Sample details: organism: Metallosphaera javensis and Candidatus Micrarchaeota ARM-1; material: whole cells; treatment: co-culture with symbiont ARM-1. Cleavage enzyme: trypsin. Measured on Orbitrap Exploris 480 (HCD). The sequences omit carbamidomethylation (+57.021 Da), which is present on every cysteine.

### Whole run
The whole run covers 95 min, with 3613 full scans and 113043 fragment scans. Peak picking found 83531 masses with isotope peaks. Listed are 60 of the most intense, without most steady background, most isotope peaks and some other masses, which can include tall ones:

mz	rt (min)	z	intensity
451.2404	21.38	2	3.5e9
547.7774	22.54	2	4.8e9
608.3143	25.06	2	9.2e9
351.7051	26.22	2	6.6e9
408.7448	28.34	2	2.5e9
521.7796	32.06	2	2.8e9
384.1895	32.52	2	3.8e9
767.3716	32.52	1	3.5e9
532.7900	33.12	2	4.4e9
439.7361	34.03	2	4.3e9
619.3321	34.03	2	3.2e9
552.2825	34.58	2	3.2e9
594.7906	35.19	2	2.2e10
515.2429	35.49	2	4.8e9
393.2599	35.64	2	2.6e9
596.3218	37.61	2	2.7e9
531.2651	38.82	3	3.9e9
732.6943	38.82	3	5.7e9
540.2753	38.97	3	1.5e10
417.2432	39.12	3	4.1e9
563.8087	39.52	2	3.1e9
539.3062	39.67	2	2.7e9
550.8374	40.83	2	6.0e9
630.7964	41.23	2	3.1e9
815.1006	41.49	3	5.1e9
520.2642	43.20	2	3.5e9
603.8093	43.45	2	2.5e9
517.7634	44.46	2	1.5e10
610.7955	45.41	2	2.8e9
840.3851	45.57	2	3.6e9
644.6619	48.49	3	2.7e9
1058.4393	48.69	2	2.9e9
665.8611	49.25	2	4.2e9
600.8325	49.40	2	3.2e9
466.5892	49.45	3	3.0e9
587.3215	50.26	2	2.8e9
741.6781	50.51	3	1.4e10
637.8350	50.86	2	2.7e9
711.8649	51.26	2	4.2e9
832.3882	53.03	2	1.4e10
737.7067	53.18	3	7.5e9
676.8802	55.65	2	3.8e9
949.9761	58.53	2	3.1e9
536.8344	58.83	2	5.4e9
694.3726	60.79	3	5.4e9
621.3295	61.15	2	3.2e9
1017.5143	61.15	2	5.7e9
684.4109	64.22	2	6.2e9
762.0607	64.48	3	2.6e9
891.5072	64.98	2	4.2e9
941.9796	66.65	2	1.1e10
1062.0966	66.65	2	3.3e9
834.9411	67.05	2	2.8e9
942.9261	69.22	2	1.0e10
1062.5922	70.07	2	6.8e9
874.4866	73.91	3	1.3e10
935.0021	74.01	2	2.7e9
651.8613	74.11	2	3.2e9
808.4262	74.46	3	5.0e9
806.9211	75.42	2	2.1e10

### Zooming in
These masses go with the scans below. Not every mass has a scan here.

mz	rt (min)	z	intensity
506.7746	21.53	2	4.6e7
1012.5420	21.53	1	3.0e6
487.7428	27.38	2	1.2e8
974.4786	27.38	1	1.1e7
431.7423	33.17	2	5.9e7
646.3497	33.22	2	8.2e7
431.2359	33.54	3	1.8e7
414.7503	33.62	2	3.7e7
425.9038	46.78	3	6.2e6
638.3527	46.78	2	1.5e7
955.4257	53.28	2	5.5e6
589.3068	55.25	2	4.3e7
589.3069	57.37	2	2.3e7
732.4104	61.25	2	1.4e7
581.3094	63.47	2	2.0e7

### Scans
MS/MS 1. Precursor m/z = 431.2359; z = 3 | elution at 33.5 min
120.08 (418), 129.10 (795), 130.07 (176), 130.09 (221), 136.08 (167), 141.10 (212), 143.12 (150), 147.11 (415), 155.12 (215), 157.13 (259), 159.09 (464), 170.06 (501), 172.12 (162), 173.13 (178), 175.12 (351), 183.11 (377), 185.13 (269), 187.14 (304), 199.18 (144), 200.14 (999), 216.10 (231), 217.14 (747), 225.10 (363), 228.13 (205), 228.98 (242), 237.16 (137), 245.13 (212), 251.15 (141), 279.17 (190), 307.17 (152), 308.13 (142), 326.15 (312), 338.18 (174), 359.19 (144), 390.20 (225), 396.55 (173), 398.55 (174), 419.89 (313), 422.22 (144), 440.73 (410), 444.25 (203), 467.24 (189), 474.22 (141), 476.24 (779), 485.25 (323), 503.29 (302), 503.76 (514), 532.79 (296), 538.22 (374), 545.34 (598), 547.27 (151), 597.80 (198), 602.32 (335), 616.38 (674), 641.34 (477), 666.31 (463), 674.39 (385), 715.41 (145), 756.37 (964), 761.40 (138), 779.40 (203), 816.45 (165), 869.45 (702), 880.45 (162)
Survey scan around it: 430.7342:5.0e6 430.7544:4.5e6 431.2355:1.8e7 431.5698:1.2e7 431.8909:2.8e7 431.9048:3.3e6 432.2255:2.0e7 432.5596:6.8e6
Fragment ions: 147.11 y1 +K | 538.22 y4 +DM(+15.99)E | 666.31 y5 +K | 779.40 y6 +I | 390.20 y6²⁺ | 880.45 y7 +T | 440.73 y7²⁺ | 476.24 y8²⁺ +A | 532.79 y9²⁺ +L | 228.13 b2 +NL | 129.10 y1-H2O | 130.09 y1-NH3 | 130.07 y2-NH3²⁺ | 359.19 y3-CH4SO | 474.22 y4-CH4SO | 816.45 y7-CH4SO | 444.25 y8-CH4SO²⁺ | 467.24 y8-H2O²⁺ | 200.14 a2
Interpretation: NLLATIKDM(+15.99)EK - almost certain, 99%

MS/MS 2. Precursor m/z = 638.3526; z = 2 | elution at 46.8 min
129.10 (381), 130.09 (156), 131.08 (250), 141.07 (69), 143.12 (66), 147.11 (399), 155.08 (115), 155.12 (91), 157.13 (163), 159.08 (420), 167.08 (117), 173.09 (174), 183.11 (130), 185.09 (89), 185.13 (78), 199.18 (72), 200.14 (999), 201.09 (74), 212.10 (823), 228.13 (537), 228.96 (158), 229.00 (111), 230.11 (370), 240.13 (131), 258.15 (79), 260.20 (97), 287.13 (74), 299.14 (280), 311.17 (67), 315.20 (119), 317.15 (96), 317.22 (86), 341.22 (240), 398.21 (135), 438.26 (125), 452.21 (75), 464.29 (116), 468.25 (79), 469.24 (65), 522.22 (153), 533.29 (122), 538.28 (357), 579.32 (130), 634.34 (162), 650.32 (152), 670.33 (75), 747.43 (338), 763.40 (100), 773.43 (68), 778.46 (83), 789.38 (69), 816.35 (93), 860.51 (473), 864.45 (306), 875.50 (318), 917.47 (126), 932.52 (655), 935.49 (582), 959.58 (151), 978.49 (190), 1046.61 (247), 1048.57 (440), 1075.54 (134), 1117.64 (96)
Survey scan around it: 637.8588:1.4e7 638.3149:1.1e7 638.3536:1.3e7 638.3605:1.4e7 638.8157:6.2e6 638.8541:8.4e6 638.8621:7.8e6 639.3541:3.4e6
Compared with scan 1, this peptide measures about 16.00 Da lighter. Recurring here: scan 1's b2 and y1. Moved by the same mass, divided by the ion's charge: that scan's y4 to 522.22, y5 to 650.32, y6 to 763.40, y7 to 864.45, y8²⁺ to 468.25.
Fragment ions: 147.11 y1 +K | 522.22 y4 +DME | 650.32 y5 +K | 763.40 y6 +I | 864.45 y7 +T | 935.49 y8 +A | 468.25 y8²⁺ | 1048.57 y9 +L | 228.13 b2 +NL | 341.22 b3 +L | 129.10 y1-H2O | 130.09 y1-NH3 | 258.15 y2-H2O | 317.15 y5-NH3²⁺ | 917.47 y8-H2O | 200.14 a2
Interpretation: NLLATIKDMEK - almost certain, 99%

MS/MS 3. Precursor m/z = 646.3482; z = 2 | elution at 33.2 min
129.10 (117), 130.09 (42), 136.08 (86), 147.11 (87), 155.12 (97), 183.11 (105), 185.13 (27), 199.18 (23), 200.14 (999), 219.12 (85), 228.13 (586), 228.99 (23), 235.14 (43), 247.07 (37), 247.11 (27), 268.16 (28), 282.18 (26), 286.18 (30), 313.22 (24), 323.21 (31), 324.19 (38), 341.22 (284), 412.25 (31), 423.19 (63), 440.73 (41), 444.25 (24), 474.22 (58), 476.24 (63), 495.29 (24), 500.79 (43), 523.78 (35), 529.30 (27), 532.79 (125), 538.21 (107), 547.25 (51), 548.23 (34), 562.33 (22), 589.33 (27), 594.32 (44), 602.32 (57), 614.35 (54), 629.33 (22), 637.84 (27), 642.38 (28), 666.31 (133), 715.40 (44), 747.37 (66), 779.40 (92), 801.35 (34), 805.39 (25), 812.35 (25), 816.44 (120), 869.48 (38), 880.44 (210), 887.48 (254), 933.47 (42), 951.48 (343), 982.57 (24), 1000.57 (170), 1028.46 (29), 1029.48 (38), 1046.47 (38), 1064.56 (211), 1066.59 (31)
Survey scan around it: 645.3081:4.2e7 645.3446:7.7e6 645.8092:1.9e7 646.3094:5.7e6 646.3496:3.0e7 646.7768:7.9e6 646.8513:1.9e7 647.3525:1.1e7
Same neutral mass as scan 1, in a different charge state and at about the same time. The peaks in common include scan 1's y1, y4, y5, y6, y7, y7²⁺, y8²⁺ and y9²⁺.
Fragment ions: 147.11 y1 +K | 423.19 y3 +M(+15.99)E | 538.21 y4 +D | 666.31 y5 +K | 779.40 y6 +I | 880.44 y7 +T | 440.73 y7²⁺ | 951.48 y8 +A | 476.24 y8²⁺ | 1064.56 y9 +L | 532.79 y9²⁺ | 589.33 y10²⁺ +L | 228.13 b2 +NL | 341.22 b3 +L | 412.25 b4 +A | 129.10 y1-H2O | 130.09 y1-NH3 | 474.22 y4-CH4SO | 602.32 y5-CH4SO | 715.40 y6-CH4SO | 816.44 y7-CH4SO | 887.48 y8-CH4SO | 933.47 y8-H2O | 444.25 y8-CH4SO²⁺ | 1000.57 y9-CH4SO | 500.79 y9-CH4SO²⁺ | 523.78 y9-H2O²⁺ | 323.21 b3-H2O | 324.19 b3-NH3 | 495.29 b5-H2O | 200.14 a2 | 313.22 a3 | 614.35 parent-CH4SO²⁺ | 637.84 parent-NH3²⁺ | 185.13 internal LA | 268.16 internal LAT-H2O | 286.18 internal LAT
Interpretation: NLLATIKDM(+15.99)EK - almost certain, 99%

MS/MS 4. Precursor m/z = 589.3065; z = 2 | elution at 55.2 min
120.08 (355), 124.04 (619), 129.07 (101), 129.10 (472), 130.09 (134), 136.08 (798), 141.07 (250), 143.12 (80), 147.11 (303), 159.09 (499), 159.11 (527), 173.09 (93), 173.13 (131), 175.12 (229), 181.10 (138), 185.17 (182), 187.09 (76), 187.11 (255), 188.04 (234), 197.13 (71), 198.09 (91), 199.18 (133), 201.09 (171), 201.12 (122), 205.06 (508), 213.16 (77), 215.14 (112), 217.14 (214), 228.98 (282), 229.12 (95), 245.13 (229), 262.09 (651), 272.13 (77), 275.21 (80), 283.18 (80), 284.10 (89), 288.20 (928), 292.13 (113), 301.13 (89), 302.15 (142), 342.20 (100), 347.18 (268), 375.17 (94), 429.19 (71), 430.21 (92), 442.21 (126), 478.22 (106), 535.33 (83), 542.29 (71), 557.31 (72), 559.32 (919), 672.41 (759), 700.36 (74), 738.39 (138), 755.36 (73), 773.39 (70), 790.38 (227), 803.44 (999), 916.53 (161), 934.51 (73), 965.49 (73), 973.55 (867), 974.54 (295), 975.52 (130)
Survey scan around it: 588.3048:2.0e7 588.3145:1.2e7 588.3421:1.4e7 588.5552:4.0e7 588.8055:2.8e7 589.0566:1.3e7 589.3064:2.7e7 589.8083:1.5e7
Fragment ions: 175.12 y1 +R | 288.20 y2 +L | 559.32 y5 +GVD | 672.41 y6 +I | 803.44 y7 +M | 916.53 y8 +L | 973.55 y9 +G | 205.06 b2 +GM(+15.99) | 262.09 b3 +G | 375.17 b4 +L | 542.29 y5-NH3 | 141.07 b2-CH4SO | 198.09 b3-CH4SO | 442.21 b5-CH4SO | 347.18 a4 | 272.13 internal GVD | 302.15 internal GLM
Interpretation: GM(+15.99)GLMIGVDLR - almost certain, 99%

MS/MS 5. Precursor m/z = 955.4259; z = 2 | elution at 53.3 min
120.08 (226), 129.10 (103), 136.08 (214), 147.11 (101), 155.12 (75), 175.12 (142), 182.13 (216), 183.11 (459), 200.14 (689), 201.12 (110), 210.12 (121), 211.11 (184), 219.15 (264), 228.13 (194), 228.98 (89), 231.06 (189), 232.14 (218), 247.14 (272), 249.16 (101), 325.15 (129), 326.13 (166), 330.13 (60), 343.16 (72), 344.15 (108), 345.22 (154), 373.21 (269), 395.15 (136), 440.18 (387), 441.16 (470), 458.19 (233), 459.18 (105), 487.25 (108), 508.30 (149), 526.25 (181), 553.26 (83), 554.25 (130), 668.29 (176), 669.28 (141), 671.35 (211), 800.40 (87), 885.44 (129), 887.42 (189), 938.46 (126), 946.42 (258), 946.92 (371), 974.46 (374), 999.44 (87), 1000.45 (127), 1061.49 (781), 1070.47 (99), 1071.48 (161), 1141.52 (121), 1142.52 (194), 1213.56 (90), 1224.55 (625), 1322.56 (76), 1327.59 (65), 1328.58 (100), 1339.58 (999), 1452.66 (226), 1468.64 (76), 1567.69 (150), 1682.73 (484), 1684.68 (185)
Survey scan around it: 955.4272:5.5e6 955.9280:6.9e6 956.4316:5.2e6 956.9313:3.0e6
Fragment ions: 175.12 y1 +R | 232.14 y2 +G | 345.22 y3 +L | 671.35 y5 +YY | 800.40 y6 +E | 887.42 y7 +S | 974.46 y8 +S | 1061.49 y9 +S | 1224.55 y10 +Y | 1339.58 y11 +D | 1452.66 y12 +I | 1567.69 y13 +D | 1682.73 y14 +D | 228.13 b2 +QV | 343.16 b3 +D | 458.19 b4 +D | 1322.56 y11-NH3 | 210.12 b2-H2O | 211.11 b2-NH3 | 325.15 b3-H2O | 326.13 b3-NH3 | 440.18 b4-H2O | 441.16 b4-NH3 | 553.26 b5-H2O | 554.25 b5-NH3 | 668.29 b6-H2O | 200.14 a2 | 946.42 parent-H2O²⁺ | 946.92 parent-NH3²⁺ | 231.06 internal DD | 330.13 internal VDD | 344.15 internal DDI | 136.08 imm(Y)
Interpretation: QVDDIDYSSSEYYLGR - almost certain, 99%

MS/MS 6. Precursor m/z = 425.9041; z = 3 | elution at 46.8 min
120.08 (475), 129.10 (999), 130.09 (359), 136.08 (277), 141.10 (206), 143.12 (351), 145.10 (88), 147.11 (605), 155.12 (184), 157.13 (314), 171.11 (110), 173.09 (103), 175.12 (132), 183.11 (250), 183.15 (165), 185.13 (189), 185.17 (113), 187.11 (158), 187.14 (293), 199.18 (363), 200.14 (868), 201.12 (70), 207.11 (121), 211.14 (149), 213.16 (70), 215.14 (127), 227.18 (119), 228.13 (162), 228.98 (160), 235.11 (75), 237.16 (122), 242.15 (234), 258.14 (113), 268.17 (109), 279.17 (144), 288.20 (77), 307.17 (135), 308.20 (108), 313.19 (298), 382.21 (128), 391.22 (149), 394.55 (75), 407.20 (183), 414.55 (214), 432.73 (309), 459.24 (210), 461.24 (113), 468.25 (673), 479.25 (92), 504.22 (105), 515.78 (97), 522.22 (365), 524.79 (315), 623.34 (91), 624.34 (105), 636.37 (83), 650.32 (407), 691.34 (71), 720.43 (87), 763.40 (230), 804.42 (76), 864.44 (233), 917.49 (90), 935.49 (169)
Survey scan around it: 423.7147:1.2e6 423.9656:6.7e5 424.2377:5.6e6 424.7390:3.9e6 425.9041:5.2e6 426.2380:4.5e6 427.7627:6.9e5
Same neutral mass as scan 2, in a different charge state and at about the same time. Shared peaks include scan 2's b2, y1, y4, y5, y6, y7, y8 and y8²⁺.
Fragment ions: 147.11 y1 +K | 407.20 y3 +ME | 522.22 y4 +D | 650.32 y5 +K | 763.40 y6 +I | 382.21 y6²⁺ | 864.44 y7 +T | 432.73 y7²⁺ | 935.49 y8 +A | 468.25 y8²⁺ | 524.79 y9²⁺ +L | 228.13 b2 +NL | 129.10 y1-H2O | 130.09 y1-NH3 | 258.14 y2-H2O | 504.22 y4-H2O | 459.24 y8-H2O²⁺ | 515.78 y9-H2O²⁺ | 200.14 a2 | 145.10 internal AT-CO | 157.13 internal LA-CO | 173.09 internal AT | 185.13 internal LA | 187.14 internal TI-CO | 199.18 internal LL-CO | 215.14 internal TI | 227.18 internal LL
Interpretation: NLLATIKDMEK - almost certain, 99%

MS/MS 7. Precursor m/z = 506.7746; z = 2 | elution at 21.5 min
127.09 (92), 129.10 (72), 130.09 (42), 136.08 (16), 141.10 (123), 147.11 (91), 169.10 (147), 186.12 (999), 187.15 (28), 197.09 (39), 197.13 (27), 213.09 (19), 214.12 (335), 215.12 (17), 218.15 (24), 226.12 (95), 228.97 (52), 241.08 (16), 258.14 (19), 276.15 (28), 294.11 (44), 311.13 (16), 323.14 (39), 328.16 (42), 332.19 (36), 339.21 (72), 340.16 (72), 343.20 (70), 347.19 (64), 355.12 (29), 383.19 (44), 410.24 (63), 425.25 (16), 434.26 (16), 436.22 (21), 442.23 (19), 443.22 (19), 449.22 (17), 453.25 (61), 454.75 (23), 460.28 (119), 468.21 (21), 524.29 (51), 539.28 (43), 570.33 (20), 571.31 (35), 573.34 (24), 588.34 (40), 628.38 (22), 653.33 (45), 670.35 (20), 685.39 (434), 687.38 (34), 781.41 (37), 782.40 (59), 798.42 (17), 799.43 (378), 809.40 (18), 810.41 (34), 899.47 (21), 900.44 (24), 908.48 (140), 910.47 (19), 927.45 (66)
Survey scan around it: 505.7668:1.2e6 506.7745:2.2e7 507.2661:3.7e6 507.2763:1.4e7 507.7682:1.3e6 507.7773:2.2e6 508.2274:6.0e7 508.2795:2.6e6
Fragment ions: 147.11 y1 +K | 276.15 y2 +E | 347.19 y3 +A | 460.28 y4 +L | 588.34 y5 +Q | 685.39 y6 +P | 343.20 y6²⁺ | 799.43 y7 +N | 214.12 b2 +NV | 328.16 b3 +N | 129.10 y1-H2O | 130.09 y1-NH3 | 258.14 y2-H2O | 570.33 y5-H2O | 571.31 y5-NH3 | 781.41 y7-H2O | 782.40 y7-NH3 | 197.09 b2-NH3 | 311.13 b3-NH3 | 186.12 a2 | 226.12 internal PQ | 339.21 internal PQL | 340.16 internal NPQ | 410.24 internal PQLA | 453.25 internal NPQL | 539.28 internal PQLAE
Interpretation: NVNPQLAEK - almost certain, 99%

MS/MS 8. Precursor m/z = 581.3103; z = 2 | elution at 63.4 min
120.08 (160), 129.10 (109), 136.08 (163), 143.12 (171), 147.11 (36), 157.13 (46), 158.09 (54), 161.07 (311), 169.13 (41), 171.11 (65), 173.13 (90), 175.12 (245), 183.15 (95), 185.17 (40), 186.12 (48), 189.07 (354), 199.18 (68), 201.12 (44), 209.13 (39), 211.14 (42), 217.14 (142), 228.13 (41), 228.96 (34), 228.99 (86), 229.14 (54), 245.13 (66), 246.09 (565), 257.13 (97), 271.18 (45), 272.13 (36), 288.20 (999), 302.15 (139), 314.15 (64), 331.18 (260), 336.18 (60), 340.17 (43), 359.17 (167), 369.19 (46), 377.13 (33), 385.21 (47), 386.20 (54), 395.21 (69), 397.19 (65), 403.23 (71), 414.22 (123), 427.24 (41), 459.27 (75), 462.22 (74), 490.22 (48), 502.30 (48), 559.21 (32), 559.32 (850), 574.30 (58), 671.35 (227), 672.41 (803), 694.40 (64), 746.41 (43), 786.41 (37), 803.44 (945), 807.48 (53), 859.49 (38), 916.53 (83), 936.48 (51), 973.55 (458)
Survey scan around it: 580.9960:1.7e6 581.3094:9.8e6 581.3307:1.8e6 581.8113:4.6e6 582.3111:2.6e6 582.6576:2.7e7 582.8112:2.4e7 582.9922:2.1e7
Against scan 4, this peptide measures about 15.99 Da lighter. The peaks in common include that scan's y1, y2, y5, y6, y7, y8 and y9. Moved by the same mass: that scan's b2 to 189.07, b3 to 246.09, b4 to 359.17.
Fragment ions: 175.12 y1 +R | 288.20 y2 +L | 403.23 y3 +D | 502.30 y4 +V | 559.32 y5 +G | 672.41 y6 +I | 803.44 y7 +M | 916.53 y8 +L | 973.55 y9 +G | 189.07 b2 +GM | 246.09 b3 +G | 359.17 b4 +L | 490.22 b5 +M | 158.09 y1-NH3 | 271.18 y2-NH3 | 386.20 y3-NH3 | 786.41 y7-NH3 | 161.07 a2 | 331.18 a4 | 462.22 a5 | 143.12 internal GL-CO | 171.11 internal GL | 217.14 internal LM-CO | 245.13 internal LM | 272.13 internal GVD | 302.15 internal MGL | 385.21 internal IGVD
Interpretation: GMGLMIGVDLR - almost certain, 99%

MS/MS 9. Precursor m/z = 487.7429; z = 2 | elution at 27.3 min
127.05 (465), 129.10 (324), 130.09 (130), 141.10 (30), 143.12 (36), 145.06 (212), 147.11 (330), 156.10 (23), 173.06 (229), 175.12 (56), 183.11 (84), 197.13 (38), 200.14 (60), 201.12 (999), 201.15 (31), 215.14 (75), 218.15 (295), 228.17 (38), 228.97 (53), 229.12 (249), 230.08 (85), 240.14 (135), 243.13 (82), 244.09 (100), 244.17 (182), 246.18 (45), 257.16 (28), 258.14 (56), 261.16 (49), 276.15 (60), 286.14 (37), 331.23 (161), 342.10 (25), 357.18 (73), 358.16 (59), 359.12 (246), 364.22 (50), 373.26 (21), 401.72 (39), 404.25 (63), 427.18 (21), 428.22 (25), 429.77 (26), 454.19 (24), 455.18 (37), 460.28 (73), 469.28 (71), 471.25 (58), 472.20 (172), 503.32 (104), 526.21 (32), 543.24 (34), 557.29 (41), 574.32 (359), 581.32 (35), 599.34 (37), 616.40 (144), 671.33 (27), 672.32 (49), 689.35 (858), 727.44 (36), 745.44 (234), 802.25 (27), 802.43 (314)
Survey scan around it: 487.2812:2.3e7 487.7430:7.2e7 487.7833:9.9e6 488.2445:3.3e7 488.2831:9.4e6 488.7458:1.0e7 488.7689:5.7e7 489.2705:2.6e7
Fragment ions: 147.11 y1 +K | 218.15 y2 +A | 331.23 y3 +L | 460.28 y4 +E | 574.32 y5 +N | 689.35 y6 +D | 802.43 y7 +L | 401.72 y7²⁺ | 173.06 b2 +GD | 286.14 b3 +L | 129.10 y1-H2O | 130.09 y1-NH3 | 200.14 y2-H2O | 201.12 y2-NH3 | 557.29 y5-NH3 | 672.32 y6-NH3 | 145.06 a2 | 258.14 a3 | 215.14 internal EL-CO | 229.12 internal DL | 230.08 internal DN | 243.13 internal EL | 244.09 internal NE | 357.18 internal NEL | 359.12 internal DNE | 428.22 internal NELA | 472.20 internal LDNE
Interpretation: GDLDNELAK - almost certain, 99%

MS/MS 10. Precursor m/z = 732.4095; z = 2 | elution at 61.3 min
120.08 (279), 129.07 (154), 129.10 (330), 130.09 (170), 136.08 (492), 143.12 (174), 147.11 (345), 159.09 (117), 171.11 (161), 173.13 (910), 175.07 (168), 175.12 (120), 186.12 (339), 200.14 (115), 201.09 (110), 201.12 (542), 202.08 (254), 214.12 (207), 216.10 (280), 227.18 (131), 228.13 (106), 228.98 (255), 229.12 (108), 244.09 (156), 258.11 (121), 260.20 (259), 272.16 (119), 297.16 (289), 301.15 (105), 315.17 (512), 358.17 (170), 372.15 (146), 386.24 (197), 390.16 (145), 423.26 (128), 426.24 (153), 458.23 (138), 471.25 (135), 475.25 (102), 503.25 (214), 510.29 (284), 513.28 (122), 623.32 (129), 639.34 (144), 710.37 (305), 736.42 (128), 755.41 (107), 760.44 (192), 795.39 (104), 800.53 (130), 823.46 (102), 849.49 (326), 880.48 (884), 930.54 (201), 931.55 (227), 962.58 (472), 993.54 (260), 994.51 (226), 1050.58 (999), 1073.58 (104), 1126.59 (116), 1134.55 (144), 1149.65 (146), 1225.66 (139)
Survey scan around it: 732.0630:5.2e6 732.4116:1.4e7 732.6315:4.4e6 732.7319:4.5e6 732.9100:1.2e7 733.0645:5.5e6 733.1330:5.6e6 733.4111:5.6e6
Fragment ions: 147.11 y1 +K | 260.20 y2 +L | 423.26 y3 +Y | 510.29 y4 +S | 639.34 y5 +E | 710.37 y6 +A | 823.46 y7 +I | 880.48 y8 +G | 1050.58 y10 +GI | 1149.65 y11 +V | 201.12 b2 +IS | 315.17 b3 +N | 471.25 b5 +VG | 129.10 y1-H2O | 130.09 y1-NH3 | 297.16 b3-H2O | 173.13 a2 | 143.12 internal GI-CO | 171.11 internal GI | 186.12 internal NV-CO | 201.09 internal AE | 202.08 internal SN | 214.12 internal NV | 228.13 internal GIG | 301.15 internal SNV | 358.17 internal SNVG | 136.08 imm(Y)
Interpretation: ISNVGIGIAESYLK - almost certain, 99%

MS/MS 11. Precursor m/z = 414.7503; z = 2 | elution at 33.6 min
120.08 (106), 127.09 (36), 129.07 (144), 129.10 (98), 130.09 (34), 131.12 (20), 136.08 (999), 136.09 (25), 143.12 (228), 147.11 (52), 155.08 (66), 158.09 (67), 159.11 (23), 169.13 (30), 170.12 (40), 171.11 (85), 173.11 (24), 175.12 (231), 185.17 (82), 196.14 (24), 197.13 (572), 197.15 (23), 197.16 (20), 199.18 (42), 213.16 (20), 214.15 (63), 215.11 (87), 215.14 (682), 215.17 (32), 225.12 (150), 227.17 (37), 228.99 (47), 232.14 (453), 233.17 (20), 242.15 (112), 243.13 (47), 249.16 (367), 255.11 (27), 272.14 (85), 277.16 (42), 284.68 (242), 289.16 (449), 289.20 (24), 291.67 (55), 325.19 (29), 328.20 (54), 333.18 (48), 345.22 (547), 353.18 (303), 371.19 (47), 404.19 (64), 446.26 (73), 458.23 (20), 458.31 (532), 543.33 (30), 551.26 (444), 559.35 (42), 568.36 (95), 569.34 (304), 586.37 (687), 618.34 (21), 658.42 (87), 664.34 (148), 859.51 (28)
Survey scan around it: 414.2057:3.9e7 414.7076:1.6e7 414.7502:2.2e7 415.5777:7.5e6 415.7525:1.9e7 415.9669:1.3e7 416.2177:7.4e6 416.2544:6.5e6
Fragment ions: 175.12 y1 +R | 232.14 y2 +G | 345.22 y3 +I | 458.31 y4 +I | 586.37 y5 +Q | 243.13 b2 +EI | 371.19 b3 +Q | 158.09 y1-NH3 | 215.11 y2-NH3 | 328.20 y3-NH3 | 569.34 y5-NH3 | 225.12 b2-H2O | 353.18 b3-H2O | 215.14 a2 | 143.12 internal IG-CO | 171.11 internal IG | 199.18 internal II-CO | 214.15 internal IQ-CO | 227.17 internal II | 242.15 internal IQ
Interpretation: EIQIIGR - highly likely, 90%

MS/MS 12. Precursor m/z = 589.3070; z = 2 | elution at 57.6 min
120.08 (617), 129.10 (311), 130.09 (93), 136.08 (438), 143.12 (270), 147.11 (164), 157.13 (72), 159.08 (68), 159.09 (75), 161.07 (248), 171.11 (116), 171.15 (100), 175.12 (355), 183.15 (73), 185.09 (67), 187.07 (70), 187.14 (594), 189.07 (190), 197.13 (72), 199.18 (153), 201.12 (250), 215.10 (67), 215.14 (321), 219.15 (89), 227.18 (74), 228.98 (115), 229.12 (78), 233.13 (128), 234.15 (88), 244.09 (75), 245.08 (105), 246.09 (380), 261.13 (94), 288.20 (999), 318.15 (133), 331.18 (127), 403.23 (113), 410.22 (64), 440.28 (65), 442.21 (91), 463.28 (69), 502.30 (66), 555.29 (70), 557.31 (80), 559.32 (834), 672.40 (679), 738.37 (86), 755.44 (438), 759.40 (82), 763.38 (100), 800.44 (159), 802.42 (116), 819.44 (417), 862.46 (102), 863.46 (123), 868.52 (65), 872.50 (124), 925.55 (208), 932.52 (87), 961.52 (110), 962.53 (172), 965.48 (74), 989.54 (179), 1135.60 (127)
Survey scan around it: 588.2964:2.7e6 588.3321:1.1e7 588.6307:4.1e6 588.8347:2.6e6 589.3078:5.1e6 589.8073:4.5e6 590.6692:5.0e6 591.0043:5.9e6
Same precursor as scan 4, but 2 min later. A modification may sit on another residue here, which would move the fragments between the two sites. Recurring here: that scan's y1, y2, y5 and y6.
Fragment ions: 175.12 y1 +R | 288.20 y2 +L | 403.23 y3 +D | 502.30 y4 +V | 559.32 y5 +G | 672.40 y6 +I | 819.44 y7 +M(+15.99) | 410.22 y7²⁺ | 932.52 y8 +L | 989.54 y9 +G | 189.07 b2 +GM | 246.09 b3 +G | 755.44 y7-CH4SO | 925.55 y9-CH4SO | 442.21 b5-CH4SO | 555.29 b6-CH4SO | 161.07 a2 | 557.31 parent-CH4SO²⁺ | 318.15 internal GLM(+15.99)
Interpretation: GMGLM(+15.99)IGVDLR - almost certain, 99%

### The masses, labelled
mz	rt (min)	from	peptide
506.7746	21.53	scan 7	NVNPQLAEK
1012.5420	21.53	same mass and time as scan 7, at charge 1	NVNPQLAEK
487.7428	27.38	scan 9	GDLDNELAK
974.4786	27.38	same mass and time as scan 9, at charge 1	GDLDNELAK
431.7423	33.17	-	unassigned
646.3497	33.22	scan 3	NLLATIKDM(+15.99)EK
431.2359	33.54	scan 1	NLLATIKDM(+15.99)EK
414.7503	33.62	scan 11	EIQIIGR
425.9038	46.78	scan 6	NLLATIKDMEK
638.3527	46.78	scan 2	NLLATIKDMEK
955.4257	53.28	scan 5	QVDDIDYSSSEYYLGR
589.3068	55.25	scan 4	GM(+15.99)GLMIGVDLR
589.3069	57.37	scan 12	GMGLM(+15.99)IGVDLR
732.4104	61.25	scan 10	ISNVGIGIAESYLK
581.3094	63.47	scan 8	GMGLMIGVDLR